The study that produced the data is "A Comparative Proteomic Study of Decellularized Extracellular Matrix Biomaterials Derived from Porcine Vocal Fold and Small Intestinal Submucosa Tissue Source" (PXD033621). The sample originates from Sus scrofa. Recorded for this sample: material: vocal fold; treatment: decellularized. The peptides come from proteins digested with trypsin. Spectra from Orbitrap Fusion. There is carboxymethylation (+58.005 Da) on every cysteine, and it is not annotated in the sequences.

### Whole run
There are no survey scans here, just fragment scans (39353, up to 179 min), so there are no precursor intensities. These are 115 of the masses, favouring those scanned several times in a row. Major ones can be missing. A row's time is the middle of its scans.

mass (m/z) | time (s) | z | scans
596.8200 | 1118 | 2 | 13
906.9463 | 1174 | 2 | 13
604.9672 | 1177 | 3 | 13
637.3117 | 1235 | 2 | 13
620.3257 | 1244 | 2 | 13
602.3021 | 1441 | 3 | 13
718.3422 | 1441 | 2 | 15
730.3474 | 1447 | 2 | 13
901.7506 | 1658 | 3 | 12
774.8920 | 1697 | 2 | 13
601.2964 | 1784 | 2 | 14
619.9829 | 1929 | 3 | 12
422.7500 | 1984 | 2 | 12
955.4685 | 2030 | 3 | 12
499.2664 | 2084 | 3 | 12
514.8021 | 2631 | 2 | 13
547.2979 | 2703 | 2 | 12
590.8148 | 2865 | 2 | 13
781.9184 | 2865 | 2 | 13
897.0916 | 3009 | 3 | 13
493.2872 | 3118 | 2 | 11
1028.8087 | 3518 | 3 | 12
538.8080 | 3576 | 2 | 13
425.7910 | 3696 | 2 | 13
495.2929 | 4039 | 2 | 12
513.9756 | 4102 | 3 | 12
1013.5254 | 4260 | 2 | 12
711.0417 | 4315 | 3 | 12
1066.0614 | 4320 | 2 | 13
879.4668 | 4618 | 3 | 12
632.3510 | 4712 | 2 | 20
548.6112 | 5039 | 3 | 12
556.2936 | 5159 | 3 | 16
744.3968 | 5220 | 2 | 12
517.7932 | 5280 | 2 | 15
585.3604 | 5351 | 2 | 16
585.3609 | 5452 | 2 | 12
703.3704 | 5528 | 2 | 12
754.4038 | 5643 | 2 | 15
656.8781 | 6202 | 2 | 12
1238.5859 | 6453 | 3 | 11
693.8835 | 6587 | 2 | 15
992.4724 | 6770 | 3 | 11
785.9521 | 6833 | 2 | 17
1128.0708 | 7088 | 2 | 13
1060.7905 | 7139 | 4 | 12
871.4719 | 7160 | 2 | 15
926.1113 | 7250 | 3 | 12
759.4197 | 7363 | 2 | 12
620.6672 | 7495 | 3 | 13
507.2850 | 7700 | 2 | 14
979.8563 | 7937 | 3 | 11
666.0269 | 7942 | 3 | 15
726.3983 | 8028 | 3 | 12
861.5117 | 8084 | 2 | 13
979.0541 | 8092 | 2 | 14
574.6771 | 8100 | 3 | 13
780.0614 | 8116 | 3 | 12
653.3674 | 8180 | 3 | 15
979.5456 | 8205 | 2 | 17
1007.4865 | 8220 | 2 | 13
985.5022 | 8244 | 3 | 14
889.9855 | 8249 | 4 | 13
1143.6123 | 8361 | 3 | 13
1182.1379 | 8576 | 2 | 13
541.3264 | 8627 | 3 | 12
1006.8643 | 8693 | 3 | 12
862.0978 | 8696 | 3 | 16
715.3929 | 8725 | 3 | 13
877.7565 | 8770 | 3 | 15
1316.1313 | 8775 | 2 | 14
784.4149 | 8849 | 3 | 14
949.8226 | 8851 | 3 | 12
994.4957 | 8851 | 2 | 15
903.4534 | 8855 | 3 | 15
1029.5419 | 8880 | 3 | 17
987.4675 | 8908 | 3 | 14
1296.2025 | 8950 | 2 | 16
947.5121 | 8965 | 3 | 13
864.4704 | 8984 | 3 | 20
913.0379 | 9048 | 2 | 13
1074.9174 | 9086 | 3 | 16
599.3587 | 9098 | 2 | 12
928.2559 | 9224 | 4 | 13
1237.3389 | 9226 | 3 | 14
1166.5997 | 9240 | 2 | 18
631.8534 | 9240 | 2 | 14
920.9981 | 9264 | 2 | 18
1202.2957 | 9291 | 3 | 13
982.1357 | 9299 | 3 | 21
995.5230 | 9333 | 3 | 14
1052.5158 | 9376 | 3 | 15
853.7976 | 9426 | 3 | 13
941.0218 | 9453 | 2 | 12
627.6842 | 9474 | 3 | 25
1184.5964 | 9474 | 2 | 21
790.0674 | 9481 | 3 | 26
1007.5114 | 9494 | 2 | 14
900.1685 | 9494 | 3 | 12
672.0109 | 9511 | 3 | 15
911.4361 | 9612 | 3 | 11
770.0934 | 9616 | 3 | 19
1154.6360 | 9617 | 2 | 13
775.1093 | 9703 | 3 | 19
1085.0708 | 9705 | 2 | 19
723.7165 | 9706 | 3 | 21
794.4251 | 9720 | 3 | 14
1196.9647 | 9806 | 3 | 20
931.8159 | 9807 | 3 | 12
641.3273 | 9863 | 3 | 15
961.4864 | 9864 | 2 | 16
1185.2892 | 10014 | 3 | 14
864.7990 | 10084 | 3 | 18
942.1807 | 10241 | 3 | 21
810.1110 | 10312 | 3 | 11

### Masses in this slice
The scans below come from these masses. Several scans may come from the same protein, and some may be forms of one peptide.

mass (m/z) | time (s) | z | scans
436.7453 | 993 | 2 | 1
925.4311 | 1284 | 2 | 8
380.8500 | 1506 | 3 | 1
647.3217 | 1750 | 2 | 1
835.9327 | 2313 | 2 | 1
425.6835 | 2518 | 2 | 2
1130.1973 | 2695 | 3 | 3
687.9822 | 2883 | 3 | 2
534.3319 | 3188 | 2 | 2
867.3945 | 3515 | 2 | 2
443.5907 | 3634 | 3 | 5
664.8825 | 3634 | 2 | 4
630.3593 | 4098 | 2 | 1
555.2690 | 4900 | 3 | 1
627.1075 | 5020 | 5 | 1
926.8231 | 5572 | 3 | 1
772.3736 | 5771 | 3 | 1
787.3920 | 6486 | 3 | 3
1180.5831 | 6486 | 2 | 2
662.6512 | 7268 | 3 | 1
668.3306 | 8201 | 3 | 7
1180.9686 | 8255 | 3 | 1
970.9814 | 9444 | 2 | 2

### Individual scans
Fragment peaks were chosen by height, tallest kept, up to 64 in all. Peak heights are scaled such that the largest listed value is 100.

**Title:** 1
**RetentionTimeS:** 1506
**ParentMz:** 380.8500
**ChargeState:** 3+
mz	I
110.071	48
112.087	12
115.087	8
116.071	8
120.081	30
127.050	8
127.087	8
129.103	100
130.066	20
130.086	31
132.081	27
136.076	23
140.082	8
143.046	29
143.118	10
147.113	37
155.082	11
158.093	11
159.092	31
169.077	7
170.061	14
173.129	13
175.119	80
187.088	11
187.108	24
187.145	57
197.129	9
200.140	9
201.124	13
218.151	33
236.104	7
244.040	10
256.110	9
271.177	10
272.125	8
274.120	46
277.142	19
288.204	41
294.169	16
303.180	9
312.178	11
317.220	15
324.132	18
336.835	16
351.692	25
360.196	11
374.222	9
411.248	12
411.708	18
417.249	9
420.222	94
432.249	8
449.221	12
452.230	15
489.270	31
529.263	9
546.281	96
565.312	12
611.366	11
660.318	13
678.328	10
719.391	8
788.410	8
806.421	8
Ions assigned: 175.119 = y1, 288.204 = y2, 449.221 = y3, 351.692 = y5++, 420.222 = y6++, 158.093 = y1-NH3, 271.177 = y2-NH3, 411.708 = y6-NH3++, 274.120 = a2, 110.071 = H immonium, 112.087 = R-NH3 immonium, 159.092 = W immonium
Plausible peptides:
1. DWHRPCLR (fairly high, 90%)
Protein: Cysteine-rich protein 2 (A0A8D1Z818)

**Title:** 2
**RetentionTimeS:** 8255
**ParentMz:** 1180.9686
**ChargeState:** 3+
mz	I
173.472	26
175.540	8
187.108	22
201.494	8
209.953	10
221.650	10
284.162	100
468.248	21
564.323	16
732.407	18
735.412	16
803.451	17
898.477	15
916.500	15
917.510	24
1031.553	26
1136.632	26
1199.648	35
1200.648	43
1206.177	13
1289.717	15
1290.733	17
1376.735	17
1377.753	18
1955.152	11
Ions assigned: no assignments
Plausible peptides: unidentified

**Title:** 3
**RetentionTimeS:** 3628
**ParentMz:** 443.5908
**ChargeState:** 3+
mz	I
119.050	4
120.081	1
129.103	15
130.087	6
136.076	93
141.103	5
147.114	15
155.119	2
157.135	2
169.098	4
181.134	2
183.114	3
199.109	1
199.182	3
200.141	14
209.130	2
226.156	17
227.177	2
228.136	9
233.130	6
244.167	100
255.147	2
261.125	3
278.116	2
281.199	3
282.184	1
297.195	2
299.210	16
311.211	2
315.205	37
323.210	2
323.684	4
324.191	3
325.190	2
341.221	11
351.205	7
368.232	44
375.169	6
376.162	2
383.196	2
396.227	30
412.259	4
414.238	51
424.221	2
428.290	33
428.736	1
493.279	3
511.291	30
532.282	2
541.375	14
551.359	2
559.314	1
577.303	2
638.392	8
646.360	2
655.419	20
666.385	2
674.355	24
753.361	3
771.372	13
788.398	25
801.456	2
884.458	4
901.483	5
Ions assigned: 147.114 = y1, 244.167 = y2, 315.205 = y3, 428.290 = y4, 541.375 = y5, 655.419 = y6, 299.210 = b3, 414.238 = b4, 511.291 = b5, 674.355 = b6, 788.398 = b7, 901.483 = b8, 129.103 = y1-H2O, 130.087 = y1-NH3, 226.156 = y2-H2O, 297.195 = y3-H2O, 638.392 = y6-NH3, 801.456 = y7-NH3, 169.098 = b2-NH3, 281.199 = b3-H2O, 282.184 = b3-NH3, 141.103 = b3-H2O++, 396.227 = b4-H2O, 199.109 = b4-NH3++, 493.279 = b5-H2O, 771.372 = b7-NH3, 884.458 = b8-NH3, 646.360 = a6, 199.182 = IL-CO internal, 200.141 = NI-CO internal, 227.177 = IL internal, 228.136 = NI internal, 233.130 = PY-CO internal, 261.125 = PY internal, 278.116 = YN internal, 341.221 = NIL internal, 375.169 = PYN internal, 383.196 = GLDP internal, 412.259 = NILA internal, 136.076 = Y immonium
Plausible peptides:
1. KGLDPYNILAPK (high, 99%)
Protein: Cytochrome c oxidase subunit 5B, mitochondrial (COX5B, Q5S3G4)

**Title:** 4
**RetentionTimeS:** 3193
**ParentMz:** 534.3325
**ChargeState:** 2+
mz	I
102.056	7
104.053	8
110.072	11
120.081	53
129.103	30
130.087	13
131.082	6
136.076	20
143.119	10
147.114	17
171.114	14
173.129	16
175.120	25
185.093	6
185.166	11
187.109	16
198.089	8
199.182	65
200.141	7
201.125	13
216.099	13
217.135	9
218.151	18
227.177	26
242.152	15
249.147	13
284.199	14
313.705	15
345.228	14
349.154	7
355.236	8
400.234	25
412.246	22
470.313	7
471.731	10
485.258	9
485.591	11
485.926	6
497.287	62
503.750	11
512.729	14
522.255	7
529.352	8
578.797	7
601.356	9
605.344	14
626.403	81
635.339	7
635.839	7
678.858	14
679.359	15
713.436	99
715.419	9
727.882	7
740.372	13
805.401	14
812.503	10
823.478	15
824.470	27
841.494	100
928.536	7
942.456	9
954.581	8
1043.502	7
Ions assigned: 175.120 = y1, 345.228 = y3, 529.352 = y5, 626.403 = y6, 313.705 = y6++, 713.436 = y7, 841.494 = y8, 954.581 = y9, 227.177 = b2, 355.236 = b3, 823.478 = y8-H2O, 824.470 = y8-NH3, 412.246 = y8-H2O++, 199.182 = a2, 143.119 = LG-CO internal, 171.114 = LG internal, 185.093 = SP internal, 198.089 = QS-H2O internal, 216.099 = QS internal, 242.152 = LQ internal, 284.199 = LGL internal
Plausible peptides:
1. ILQSPALGLR (high, 99%)
Protein: Ras GTPase-activating-like protein IQGAP1 (ZNF774, A0A8D1QUC7)

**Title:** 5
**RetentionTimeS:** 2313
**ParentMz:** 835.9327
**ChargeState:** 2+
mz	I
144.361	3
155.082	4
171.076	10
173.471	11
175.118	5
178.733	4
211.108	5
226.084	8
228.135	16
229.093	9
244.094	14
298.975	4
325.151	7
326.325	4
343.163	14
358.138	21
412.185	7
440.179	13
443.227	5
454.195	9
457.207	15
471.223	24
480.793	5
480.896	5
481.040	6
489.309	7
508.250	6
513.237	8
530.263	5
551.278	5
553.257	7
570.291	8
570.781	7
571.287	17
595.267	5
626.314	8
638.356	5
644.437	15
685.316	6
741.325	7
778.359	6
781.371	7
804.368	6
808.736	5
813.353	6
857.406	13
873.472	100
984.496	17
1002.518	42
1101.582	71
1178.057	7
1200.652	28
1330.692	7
Ions assigned: 489.309 = y4, 873.472 = y8, 1002.518 = y9, 1101.582 = y10, 1200.652 = y11, 228.135 = b2, 471.223 = b4, 570.291 = b5, 984.496 = y9-H2O, 211.108 = b2-NH3, 325.151 = b3-NH3, 454.195 = b4-NH3, 553.257 = b5-NH3, 781.371 = b7-NH3, 443.227 = a4, 226.084 = NE-H2O internal, 229.093 = NN internal, 244.094 = NE internal, 343.163 = NEV internal, 358.138 = NNE internal, 457.207 = NNEV internal, 513.237 = PSAEQ internal, 626.314 = PSAEQI internal
Plausible peptides:
1. INNEVVEPSAEQITK (fairly high, 90%)
Protein: Histamine N-methyltransferase (HNMT, A0A4X1SZX3)

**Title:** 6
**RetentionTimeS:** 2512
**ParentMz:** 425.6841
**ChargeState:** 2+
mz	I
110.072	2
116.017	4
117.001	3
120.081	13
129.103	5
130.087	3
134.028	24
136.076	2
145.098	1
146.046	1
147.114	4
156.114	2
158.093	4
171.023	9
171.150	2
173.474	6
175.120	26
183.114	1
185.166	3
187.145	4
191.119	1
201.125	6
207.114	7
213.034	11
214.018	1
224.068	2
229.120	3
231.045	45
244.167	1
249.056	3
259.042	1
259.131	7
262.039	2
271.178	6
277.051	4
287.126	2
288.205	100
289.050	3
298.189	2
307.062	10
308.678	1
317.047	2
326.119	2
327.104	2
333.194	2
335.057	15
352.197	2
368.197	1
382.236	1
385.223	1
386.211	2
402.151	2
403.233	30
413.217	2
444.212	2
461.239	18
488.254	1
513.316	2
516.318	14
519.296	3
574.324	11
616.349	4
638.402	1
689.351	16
Ions assigned: 147.114 = y1, 574.324 = y5, 689.351 = y6, 277.051 = b2, 129.103 = y1-H2O, 130.087 = y1-NH3, 259.042 = b2-H2O, 134.028 = a1, 249.056 = a2
Plausible peptides:
1. CDADIQK (fairly high, 85%)
2. other (very low, 15%)
Protein: Actin related protein T2 (ACTRT2, A0A8D0S6Y1)

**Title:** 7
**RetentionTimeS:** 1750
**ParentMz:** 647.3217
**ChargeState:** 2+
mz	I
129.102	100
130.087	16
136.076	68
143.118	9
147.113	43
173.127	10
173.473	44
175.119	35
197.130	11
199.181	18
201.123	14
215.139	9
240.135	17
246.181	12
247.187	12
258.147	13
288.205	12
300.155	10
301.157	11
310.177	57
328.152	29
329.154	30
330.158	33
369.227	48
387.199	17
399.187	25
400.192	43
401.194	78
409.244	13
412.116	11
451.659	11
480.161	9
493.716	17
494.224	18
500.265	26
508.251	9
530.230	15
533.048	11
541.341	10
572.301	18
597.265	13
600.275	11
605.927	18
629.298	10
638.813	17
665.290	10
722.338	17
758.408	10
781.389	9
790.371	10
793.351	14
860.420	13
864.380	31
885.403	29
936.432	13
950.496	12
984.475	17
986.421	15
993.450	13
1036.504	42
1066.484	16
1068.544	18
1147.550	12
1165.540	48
Ions assigned: 147.113 = y1, 310.177 = y2, 409.244 = y3, 572.301 = y4, 758.408 = y6, 1036.504 = y8, 1165.540 = y9, 258.147 = b2, 722.338 = b6, 885.403 = b7, 984.475 = b8, 1147.550 = b9, 129.102 = y1-H2O, 130.087 = y1-NH3, 240.135 = b2-H2O, 638.813 = p-NH3++, 136.076 = Y immonium
Plausible peptides:
1. KES[Formyl]YSVYVYK (medium, 70%)
2. KESYS[Formyl]VYVYK (very low, 20%)
3. other (very low, 10%)
Positional isomers that this scan does not fully resolve.
Protein: Histone H2B (H2BC9, A0A8D0R4J0)

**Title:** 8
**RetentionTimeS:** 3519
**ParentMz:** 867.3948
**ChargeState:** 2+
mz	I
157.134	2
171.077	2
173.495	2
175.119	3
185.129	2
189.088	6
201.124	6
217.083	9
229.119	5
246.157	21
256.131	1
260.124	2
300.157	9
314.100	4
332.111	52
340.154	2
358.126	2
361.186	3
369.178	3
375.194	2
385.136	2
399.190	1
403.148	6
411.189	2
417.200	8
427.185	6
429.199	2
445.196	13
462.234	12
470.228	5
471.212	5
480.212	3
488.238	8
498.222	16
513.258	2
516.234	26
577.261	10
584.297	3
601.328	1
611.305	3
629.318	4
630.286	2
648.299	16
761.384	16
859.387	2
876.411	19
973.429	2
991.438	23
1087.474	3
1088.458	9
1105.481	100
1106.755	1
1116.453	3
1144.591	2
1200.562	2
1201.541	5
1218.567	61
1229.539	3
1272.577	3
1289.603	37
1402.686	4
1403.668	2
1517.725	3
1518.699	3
Ions assigned: 175.119 = y1, 246.157 = y2, 361.186 = y3, 462.234 = y4, 577.261 = y5, 648.299 = y6, 761.384 = y7, 876.411 = y8, 991.438 = y9, 1105.481 = y10, 1218.567 = y11, 1289.603 = y12, 1402.686 = y13, 1517.725 = y14, 217.083 = b2, 332.111 = b3, 445.196 = b4, 516.234 = b5, 629.318 = b6, 1272.577 = b12, 630.286 = y6-H2O, 859.387 = y8-NH3, 1087.474 = y10-H2O, 1088.458 = y10-NH3, 1200.562 = y11-H2O, 1201.541 = y11-NH3, 314.100 = b3-H2O, 427.185 = b4-H2O, 498.222 = b5-H2O, 611.305 = b6-H2O, 189.088 = a2, 417.200 = a4, 488.238 = a5, 157.134 = LA-CO internal, 185.129 = LA internal, 201.124 = DL-CO internal, 229.119 = DL internal, 300.157 = DLA internal, 403.148 = ADTD internal, 429.199 = EDLA internal
Plausible peptides:
1. SEDLAINDDLADTDAR (high, 99%)
Protein: Annexin A1 (ANXA1, P19619)

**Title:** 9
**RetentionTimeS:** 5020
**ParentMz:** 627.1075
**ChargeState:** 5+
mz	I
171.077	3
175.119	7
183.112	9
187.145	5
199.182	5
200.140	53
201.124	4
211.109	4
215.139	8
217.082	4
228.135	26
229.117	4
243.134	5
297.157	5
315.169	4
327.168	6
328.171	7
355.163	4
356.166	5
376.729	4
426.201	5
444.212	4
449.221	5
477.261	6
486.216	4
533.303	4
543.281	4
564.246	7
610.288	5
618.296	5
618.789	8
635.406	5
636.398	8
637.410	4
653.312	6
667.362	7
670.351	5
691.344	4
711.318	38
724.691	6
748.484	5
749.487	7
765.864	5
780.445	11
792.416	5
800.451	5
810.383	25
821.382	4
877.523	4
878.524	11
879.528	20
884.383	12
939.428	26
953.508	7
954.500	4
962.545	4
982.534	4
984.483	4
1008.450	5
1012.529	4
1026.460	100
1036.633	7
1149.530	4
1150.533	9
Ions assigned: no assignments
Plausible peptides: unidentified
A peptide near this m/z would explain some peaks: NLSEVFDCIR, 2+, precursor 627.29. Ions: 175.119 = y1, 228.135 = b2, 315.169 = b3, 444.212 = b4, 449.221 = y3, 543.281 = b5, 564.246 = y4, 711.318 = y5, 810.383 = y6, 939.428 = y7, 1026.460 = y8

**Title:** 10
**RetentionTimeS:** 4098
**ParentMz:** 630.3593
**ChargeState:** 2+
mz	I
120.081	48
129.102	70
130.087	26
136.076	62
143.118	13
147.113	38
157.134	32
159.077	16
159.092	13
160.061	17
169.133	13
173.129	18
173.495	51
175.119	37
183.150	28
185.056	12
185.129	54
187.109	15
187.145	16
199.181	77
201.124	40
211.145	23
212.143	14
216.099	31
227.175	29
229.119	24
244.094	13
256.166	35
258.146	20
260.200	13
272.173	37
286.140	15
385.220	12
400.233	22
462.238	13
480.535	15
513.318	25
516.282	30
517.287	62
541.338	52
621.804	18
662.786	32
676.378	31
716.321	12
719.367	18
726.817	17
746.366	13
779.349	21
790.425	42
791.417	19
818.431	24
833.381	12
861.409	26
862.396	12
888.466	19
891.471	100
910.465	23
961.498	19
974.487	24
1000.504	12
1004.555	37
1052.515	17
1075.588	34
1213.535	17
Ions assigned: 175.119 = y1, 272.173 = y2, 400.233 = y3, 513.318 = y4, 676.378 = y5, 790.425 = y6, 891.471 = y7, 1004.555 = y8, 1075.588 = y9, 185.129 = b2, 256.166 = b3, 157.134 = a2, 136.076 = Y immonium
Plausible peptides:
1. LAALTNYLQPR (high, 99%)
Protein: Transport and golgi organization 2 homolog (A0A8D1MR56)

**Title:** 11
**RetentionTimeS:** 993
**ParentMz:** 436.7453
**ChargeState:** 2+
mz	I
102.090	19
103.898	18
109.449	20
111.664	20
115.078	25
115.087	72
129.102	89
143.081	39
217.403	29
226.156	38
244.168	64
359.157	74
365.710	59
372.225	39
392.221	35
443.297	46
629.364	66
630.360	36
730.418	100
Ions assigned: 244.168 = y2, 443.297 = y4, 629.364 = y6, 730.418 = y7, 365.710 = y7++, 143.081 = b2, 129.102 = y1-H2O, 226.156 = y2-H2O, 392.221 = y8-H2O++, 115.087 = a2, 359.157 = ATGE internal
Plausible peptides:
1. AATGEAKPK (high, 99%)
Protein: Histone H2B (H2BC9, A0A8D0R4J0)

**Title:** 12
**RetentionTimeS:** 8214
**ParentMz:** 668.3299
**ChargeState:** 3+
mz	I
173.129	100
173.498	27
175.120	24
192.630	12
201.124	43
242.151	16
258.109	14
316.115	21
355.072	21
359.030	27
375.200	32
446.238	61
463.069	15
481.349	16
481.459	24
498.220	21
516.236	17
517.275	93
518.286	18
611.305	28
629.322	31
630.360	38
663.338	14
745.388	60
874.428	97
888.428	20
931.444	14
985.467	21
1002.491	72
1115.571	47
Ions assigned: 175.120 = y1, 375.200 = y3, 446.238 = y4, 517.275 = y5, 630.360 = y6, 745.388 = y7, 874.428 = y8, 1002.491 = y9, 1115.571 = y10, 201.124 = b2, 516.236 = b5, 629.322 = b6, 985.467 = y9-NH3, 498.220 = b5-H2O, 611.305 = b6-H2O, 173.129 = a2, 242.151 = QL internal, 258.109 = QE internal, 316.115 = EAD internal
Plausible peptides:
1. SLEADLMQLQEDLAAAER (high, 99%)
Protein: Myosin-11 (A0A480PTG0)

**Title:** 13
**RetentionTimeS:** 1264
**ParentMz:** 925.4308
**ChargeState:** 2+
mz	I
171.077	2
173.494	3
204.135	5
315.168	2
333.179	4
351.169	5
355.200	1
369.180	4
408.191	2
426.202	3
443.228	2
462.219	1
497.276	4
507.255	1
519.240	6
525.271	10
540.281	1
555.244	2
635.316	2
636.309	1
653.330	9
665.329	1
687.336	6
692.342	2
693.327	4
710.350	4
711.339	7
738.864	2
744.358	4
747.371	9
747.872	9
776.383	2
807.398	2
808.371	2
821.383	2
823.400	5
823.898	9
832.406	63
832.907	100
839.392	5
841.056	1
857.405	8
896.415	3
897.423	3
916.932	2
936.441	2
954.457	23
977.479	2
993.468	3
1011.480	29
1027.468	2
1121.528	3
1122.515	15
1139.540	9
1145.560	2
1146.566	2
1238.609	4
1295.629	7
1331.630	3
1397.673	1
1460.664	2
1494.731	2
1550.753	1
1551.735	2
Ions assigned: no assignments
Plausible peptides: unassigned

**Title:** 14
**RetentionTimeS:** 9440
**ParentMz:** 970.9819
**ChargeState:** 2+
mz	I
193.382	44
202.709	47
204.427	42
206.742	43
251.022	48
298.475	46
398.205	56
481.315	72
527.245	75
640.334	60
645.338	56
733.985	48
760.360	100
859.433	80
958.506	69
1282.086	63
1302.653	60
Ions assigned: 645.338 = y5, 760.360 = y6, 859.433 = y7, 958.506 = y8, 398.205 = b3, 527.245 = b4, 640.334 = b5
Plausible peptides:
1. [Formyl]-LQQELDDLVVDLDNQR (low, 40%)
2. other (low, 60%)
Protein: Myosin-11 (A0A480PTG0), if the peptide is right

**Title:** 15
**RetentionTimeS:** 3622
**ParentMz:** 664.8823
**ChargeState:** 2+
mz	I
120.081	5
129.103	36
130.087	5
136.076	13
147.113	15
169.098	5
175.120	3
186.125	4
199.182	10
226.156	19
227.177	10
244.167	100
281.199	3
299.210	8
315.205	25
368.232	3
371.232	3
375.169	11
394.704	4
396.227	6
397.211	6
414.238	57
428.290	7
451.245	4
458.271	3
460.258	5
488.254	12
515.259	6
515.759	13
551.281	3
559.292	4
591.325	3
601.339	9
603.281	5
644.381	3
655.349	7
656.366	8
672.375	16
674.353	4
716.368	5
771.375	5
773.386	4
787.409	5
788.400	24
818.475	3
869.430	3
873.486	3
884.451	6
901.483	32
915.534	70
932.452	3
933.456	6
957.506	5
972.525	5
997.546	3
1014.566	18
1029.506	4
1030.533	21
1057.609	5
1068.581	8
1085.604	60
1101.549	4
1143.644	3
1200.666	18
The same neutral mass as scan 3, in a different charge state and at about the same time. Recurring here: scan 3's b4, b6, b7, b8, y1, y2, y3 and y4.
Ions assigned: 147.113 = y1, 244.167 = y2, 315.205 = y3, 428.290 = y4, 818.475 = y7, 915.534 = y8, 458.271 = y8++, 1143.644 = y10, 1200.666 = y11, 186.125 = b2, 299.210 = b3, 414.238 = b4, 674.353 = b6, 788.400 = b7, 394.704 = b7++, 901.483 = b8, 451.245 = b8++, 1014.566 = b9, 1085.604 = b10, 129.103 = y1-H2O, 130.087 = y1-NH3, 226.156 = y2-H2O, 169.098 = b2-NH3, 281.199 = b3-H2O, 396.227 = b4-H2O, 397.211 = b4-NH3, 771.375 = b7-NH3, 884.451 = b8-NH3, 997.546 = b9-NH3, 1068.581 = b10-NH3, 873.486 = a8, 1057.609 = a10, 656.366 = p-NH3++, 199.182 = IL-CO internal, 227.177 = IL internal, 375.169 = PYN internal, 488.254 = PYNI internal, 601.339 = PYNIL internal, 672.375 = PYNILA internal, 136.076 = Y immonium
Plausible peptides:
1. KGLDPYNILAPK (high, 99%)
Protein: Cytochrome c oxidase subunit 5B, mitochondrial (COX5B, Q5S3G4)

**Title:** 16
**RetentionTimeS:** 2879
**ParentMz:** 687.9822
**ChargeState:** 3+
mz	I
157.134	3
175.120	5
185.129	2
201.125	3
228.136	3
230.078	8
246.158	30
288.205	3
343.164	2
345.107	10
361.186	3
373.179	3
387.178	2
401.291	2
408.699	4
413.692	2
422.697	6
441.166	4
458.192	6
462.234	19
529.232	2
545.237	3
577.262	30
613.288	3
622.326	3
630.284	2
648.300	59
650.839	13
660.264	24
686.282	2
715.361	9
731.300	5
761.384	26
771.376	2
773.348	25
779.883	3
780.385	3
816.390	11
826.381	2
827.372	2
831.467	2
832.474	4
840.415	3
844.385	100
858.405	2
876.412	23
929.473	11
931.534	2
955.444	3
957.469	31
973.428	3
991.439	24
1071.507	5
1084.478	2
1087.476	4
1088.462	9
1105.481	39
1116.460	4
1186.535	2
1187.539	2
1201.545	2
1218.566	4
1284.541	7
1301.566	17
Relative to scan 8, the neutral mass is about 328.15 Da heavier. Recurring here: that scan's y4, y5, y6, y7, y8, y9, y10 and y11. Moved by the same mass: scan 8's b2 to 545.237 (b5 here), b3 to 660.264 (b6 here), b4 to 773.348 (b7 here), b5 to 844.385 (b8 here), b6 to 957.469 (b9 here).
Ions assigned: 175.120 = y1, 246.158 = y2, 361.186 = y3, 462.234 = y4, 577.262 = y5, 648.300 = y6, 761.384 = y7, 876.412 = y8, 991.439 = y9, 1105.481 = y10, 1218.566 = y11, 545.237 = b5, 660.264 = b6, 773.348 = b7, 387.178 = b7++, 844.385 = b8, 422.697 = b8++, 957.469 = b9, 1071.507 = b10, 1186.535 = b11, 1301.566 = b12, 630.284 = y6-H2O, 858.405 = y8-H2O, 973.428 = y9-H2O, 1087.476 = y10-H2O, 1088.462 = y10-NH3, 1201.545 = y11-NH3, 826.381 = b8-H2O, 413.692 = b8-H2O++, 1284.541 = b12-NH3, 816.390 = a8, 929.473 = a9, 157.134 = LA-CO internal, 185.129 = LA internal, 228.136 = IN internal, 230.078 = ND internal, 343.164 = IND internal, 345.107 = NDD internal, 458.192 = INDD internal, 1187.539 = b11 iso1
Plausible peptides:
1. GDRSEDLAINDDLADTDAR (high, 99%)
Protein: Annexin A1 (ANXA1, P19619)

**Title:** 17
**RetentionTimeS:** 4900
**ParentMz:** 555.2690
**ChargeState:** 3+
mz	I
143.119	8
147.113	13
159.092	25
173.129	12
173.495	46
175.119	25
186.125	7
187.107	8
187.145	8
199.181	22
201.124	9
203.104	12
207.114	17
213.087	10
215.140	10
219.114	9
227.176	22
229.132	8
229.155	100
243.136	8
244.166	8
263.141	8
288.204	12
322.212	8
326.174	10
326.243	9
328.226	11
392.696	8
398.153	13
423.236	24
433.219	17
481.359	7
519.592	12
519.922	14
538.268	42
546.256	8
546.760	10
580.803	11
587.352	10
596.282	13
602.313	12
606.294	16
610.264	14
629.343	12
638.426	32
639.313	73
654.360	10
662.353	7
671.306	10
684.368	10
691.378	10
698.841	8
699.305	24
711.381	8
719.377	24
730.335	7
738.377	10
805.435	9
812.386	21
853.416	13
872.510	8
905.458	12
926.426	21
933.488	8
Ions assigned: 175.119 = y1, 423.236 = y3, 538.268 = y4, 639.313 = y5, 738.377 = y6, 398.153 = b3, 699.305 = b6, 812.386 = b7, 926.426 = b8, 671.306 = a6
Plausible peptides:
1. VCHLMGINVTDFTR (high, 99%)
Protein: Myosin-11 (A0A480PTG0)

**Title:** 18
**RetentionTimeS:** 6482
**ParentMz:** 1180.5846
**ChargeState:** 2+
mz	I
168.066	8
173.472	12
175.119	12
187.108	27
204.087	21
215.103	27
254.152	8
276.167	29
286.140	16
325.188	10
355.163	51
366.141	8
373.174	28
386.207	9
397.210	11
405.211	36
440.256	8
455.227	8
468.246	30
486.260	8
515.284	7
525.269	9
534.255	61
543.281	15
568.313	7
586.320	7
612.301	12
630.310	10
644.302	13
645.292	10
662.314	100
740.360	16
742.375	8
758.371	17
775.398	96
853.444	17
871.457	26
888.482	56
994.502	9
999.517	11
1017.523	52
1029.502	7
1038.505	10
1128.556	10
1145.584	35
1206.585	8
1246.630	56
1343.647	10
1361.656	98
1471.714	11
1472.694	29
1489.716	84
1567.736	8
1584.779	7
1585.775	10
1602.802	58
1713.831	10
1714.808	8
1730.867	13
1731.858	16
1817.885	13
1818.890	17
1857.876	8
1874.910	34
Ions assigned: 175.119 = y1, 276.167 = y2, 405.211 = y3, 534.255 = y4, 662.314 = y5, 775.398 = y6, 888.482 = y7, 1017.523 = y8, 1145.584 = y9, 1246.630 = y10, 1361.656 = y11, 1489.716 = y12, 1602.802 = y13, 1730.867 = y14, 1817.885 = y15, 1874.910 = y16, 994.502 = y17++, 215.103 = b2, 286.140 = b3, 373.174 = b4, 486.260 = b5, 543.281 = b6, 630.310 = b7, 758.371 = b8, 871.457 = b9, 999.517 = b10, 1343.647 = b13, 1472.694 = b14, 1585.775 = b15, 644.302 = y5-H2O, 645.292 = y5-NH3, 1128.556 = y9-NH3, 1471.714 = y12-H2O, 1584.779 = y13-H2O, 1713.831 = y14-NH3, 1857.876 = y16-NH3, 1029.502 = y18-NH3++, 355.163 = b4-H2O, 468.246 = b5-H2O, 525.269 = b6-H2O, 612.301 = b7-H2O, 740.360 = b8-H2O, 853.444 = b9-H2O, 187.108 = a2, 515.284 = a6, 386.207 = LGSQ internal, 1731.858 = y14 iso1, 1818.890 = y15 iso1
Plausible peptides:
1. DVASLGSQLQDTQELLQEETR (high, 99%)
Protein: Myosin-11 (A0A480PTG0)

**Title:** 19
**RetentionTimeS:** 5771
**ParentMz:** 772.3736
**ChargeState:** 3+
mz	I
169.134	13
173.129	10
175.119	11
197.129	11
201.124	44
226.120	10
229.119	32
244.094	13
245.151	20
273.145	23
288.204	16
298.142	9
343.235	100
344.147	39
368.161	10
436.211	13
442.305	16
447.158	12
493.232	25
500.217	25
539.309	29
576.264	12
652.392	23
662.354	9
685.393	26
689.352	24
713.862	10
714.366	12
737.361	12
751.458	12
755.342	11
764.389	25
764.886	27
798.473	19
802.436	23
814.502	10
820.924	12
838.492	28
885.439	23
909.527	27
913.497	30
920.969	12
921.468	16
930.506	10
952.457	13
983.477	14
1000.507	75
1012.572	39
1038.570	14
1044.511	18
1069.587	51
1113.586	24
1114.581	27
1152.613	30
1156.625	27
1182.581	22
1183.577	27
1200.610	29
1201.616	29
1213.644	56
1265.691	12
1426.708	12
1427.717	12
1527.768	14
Ions assigned: 175.119 = y1, 288.204 = y2, 539.309 = y4, 652.392 = y5, 751.458 = y6, 838.492 = y7, 909.527 = y8, 1038.570 = y9, 1152.613 = y10, 1265.691 = y11, 1426.708 = y12, 713.862 = y12++, 1527.768 = y13, 764.389 = y13++, 820.924 = y14++, 885.439 = y15++, 920.969 = y16++, 229.119 = b2, 344.147 = b3, 201.124 = a2, 447.158 = EDMA internal, 714.366 = y12++ iso1, 764.886 = y13++ iso1, 921.468 = y16++ iso1, 1427.717 = y12 iso1
Plausible peptides:
1. VEDMAELTCLNEASVLHNLR (high, 99%)
Protein: Myosin-11 (A0A480PTG0)

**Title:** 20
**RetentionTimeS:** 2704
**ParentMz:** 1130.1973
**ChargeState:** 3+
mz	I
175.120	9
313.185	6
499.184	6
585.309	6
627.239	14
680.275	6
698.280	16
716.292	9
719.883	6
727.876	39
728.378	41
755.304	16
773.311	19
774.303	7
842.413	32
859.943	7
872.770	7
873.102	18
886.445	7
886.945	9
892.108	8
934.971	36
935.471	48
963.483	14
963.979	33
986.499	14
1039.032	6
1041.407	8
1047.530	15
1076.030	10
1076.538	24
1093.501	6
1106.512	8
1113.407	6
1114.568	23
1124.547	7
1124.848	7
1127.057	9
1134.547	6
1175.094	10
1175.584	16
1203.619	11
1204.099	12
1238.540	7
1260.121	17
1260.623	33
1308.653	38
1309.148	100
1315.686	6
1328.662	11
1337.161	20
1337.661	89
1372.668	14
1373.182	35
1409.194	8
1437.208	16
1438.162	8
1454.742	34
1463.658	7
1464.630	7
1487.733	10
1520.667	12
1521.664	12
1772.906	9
Ions assigned: no assignments
Plausible peptides: not identified

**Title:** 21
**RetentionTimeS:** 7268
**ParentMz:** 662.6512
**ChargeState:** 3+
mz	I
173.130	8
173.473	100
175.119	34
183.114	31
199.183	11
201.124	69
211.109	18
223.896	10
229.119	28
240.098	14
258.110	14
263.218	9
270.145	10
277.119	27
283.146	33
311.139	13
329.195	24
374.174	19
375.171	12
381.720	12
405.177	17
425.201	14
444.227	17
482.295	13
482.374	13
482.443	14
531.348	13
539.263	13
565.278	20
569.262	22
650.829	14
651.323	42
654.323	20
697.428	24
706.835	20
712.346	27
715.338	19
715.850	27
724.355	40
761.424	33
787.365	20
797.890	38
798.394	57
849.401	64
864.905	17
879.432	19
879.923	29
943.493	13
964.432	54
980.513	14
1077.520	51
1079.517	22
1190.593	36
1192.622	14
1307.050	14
Ions assigned: 175.119 = y1, 565.278 = y4, 712.346 = y5, 849.401 = y6, 425.201 = y6++, 964.432 = y7, 1077.520 = y8, 539.263 = y8++, 1190.593 = y9, 724.355 = y11++, 797.890 = y12++, 879.432 = y13++, 229.119 = b2, 650.829 = y10-H2O++, 651.323 = y10-NH3++, 715.338 = y11-H2O++, 715.850 = y11-NH3++, 211.109 = b2-H2O, 374.174 = b3-H2O, 201.124 = a2, 240.098 = EQ-H2O internal, 258.110 = EQ internal, 277.119 = FE internal, 283.146 = YF-CO internal, 311.139 = YF internal, 405.177 = FEQ internal, 798.394 = y12++ iso1
Plausible peptides:
1. EVYFEQLLDHFNFER (high, 99%)
Protein: Dipeptidyl peptidase 2 (A0A8D0MWR2)

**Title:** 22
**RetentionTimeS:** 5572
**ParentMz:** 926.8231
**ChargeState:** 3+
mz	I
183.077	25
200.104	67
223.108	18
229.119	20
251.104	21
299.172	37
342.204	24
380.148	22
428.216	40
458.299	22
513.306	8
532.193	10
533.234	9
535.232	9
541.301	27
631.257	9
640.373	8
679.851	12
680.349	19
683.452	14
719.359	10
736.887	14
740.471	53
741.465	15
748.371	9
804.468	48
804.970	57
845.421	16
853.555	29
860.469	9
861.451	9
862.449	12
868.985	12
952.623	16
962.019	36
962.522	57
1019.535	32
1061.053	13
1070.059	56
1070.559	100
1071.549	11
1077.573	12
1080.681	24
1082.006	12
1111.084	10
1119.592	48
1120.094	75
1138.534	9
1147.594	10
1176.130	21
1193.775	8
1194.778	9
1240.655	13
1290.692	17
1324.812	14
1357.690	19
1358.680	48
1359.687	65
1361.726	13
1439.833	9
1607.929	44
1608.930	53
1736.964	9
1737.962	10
Ions assigned: 458.299 = y4, 683.452 = y6, 740.471 = y7, 853.555 = y8, 952.623 = y9, 1080.681 = y10, 1193.775 = y11, 1324.812 = y12, 1439.833 = y13, 1607.929 = y15, 804.468 = y15++, 1736.964 = y16, 868.985 = y16++, 962.019 = y18++, 1019.535 = y19++, 1070.059 = y20++, 1119.592 = y21++, 1176.130 = y22++, 1240.655 = y23++, 200.104 = b2, 299.172 = b3, 428.216 = b4, 541.301 = b5, 640.373 = b6, 860.469 = y16-NH3++, 1061.053 = y20-H2O++, 1111.084 = y21-NH3++, 183.077 = b2-NH3, 513.306 = a5, 229.119 = VE internal, 342.204 = VEI internal, 804.970 = y15++ iso1, 962.522 = y18++ iso1, 1070.559 = y20++ iso1, 1120.094 = y21++ iso1, 1194.778 = y11 iso1, 1608.930 = y15 iso1, 1737.962 = y16 iso1
Plausible peptides:
1. AQVEIVTDGEEPADMIQVLGPKPTLK (high, 99%)
Protein: Macrophage-capping protein (A0A480LDN1)

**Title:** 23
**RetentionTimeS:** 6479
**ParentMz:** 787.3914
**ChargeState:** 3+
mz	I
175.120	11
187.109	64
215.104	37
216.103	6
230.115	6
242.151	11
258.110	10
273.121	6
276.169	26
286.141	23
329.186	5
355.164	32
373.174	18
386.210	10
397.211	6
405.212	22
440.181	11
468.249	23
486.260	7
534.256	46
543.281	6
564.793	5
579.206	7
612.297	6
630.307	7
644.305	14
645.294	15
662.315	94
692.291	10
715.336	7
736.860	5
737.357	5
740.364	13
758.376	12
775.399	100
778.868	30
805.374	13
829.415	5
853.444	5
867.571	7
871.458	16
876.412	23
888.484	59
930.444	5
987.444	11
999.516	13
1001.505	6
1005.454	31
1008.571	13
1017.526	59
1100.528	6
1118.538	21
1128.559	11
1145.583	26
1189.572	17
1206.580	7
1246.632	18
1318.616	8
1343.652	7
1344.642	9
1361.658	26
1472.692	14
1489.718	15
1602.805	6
The same neutral mass as scan 18, in a different charge state and at about the same time. Recurring here: that scan's y6, y7, y8, y9, y10, y11, y12 and y13.
Ions assigned: 175.120 = y1, 276.169 = y2, 405.212 = y3, 534.256 = y4, 662.315 = y5, 775.399 = y6, 888.484 = y7, 1017.526 = y8, 1145.583 = y9, 1246.632 = y10, 1361.658 = y11, 1489.718 = y12, 1602.805 = y13, 215.104 = b2, 286.141 = b3, 373.174 = b4, 486.260 = b5, 543.281 = b6, 630.307 = b7, 758.376 = b8, 871.458 = b9, 999.516 = b10, 1343.652 = b13, 1472.692 = b14, 644.305 = y5-H2O, 645.294 = y5-NH3, 1128.559 = y9-NH3, 1344.642 = y11-NH3, 355.164 = b4-H2O, 468.249 = b5-H2O, 612.297 = b7-H2O, 740.364 = b8-H2O, 853.444 = b9-H2O, 187.109 = a2, 230.115 = TQ internal, 242.151 = QL internal, 258.110 = QE internal, 273.121 = GSQ internal, 329.186 = SQL internal
Plausible peptides:
1. DVASLGSQLQDTQELLQEETR (high, 99%)
Protein: Myosin-11 (A0A480PTG0)

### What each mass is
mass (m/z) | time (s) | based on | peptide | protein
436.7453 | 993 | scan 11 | AATGEAKPK | H2BC9
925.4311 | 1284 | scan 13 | not assigned | -
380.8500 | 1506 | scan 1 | DWHRPCLR | Cysteine-rich protein 2 (A0A8D1Z818)
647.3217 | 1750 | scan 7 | KES[Formyl]YSVYVYK (site uncertain) | H2BC9
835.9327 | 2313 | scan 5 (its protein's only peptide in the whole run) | INNEVVEPSAEQITK | HNMT (rests on one peptide)
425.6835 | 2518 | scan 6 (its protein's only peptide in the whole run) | CDADIQK | ACTRT2 (rests on one peptide)
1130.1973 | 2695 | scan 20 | not assigned | -
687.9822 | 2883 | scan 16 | GDRSEDLAINDDLADTDAR | ANXA1
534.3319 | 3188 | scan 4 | ILQSPALGLR | ZNF774
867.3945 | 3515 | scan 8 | SEDLAINDDLADTDAR | ANXA1
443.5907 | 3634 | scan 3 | KGLDPYNILAPK | COX5B
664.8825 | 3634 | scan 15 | KGLDPYNILAPK | COX5B
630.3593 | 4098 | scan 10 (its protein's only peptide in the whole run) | LAALTNYLQPR | Transport and golgi organization 2 homolog (A0A8D1MR56) (rests on one peptide)
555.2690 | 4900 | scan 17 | VCHLMGINVTDFTR | Myosin-11 (A0A480PTG0)
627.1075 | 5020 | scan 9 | not assigned | -
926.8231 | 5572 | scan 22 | AQVEIVTDGEEPADMIQVLGPKPTLK | Macrophage-capping protein (A0A480LDN1)
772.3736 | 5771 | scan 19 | VEDMAELTCLNEASVLHNLR | Myosin-11 (A0A480PTG0)
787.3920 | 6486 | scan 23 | DVASLGSQLQDTQELLQEETR | Myosin-11 (A0A480PTG0)
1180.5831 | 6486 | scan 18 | DVASLGSQLQDTQELLQEETR | Myosin-11 (A0A480PTG0)
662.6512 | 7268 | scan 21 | EVYFEQLLDHFNFER | Dipeptidyl peptidase 2 (A0A8D0MWR2)
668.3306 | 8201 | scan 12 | SLEADLMQLQEDLAAAER | Myosin-11 (A0A480PTG0)
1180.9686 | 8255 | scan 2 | not assigned | -
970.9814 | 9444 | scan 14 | [Formyl]-LQQELDDLVVDLDNQR (only a guess) | Myosin-11 (A0A480PTG0), if the peptide is right

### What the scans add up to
- Scans 7 and 11: 2 peptides of Histone H2B (H2BC9, A0A8D0R4J0). These scans cover residues 112-120 and 231-240 of its 322 residues.
- Scans 8 and 16: 2 peptides of Annexin A1 (ANXA1, P19619). These scans cover residues 186-204 of its 346 residues.
- Scans 12, 17, 18, 19 and 23: 4 peptides of Myosin-11 (A0A480PTG0). These scans cover residues 87-106, 388-401, 1316-1336 and 1691-1708 of its 1979 residues. Scan 14 may belong here too.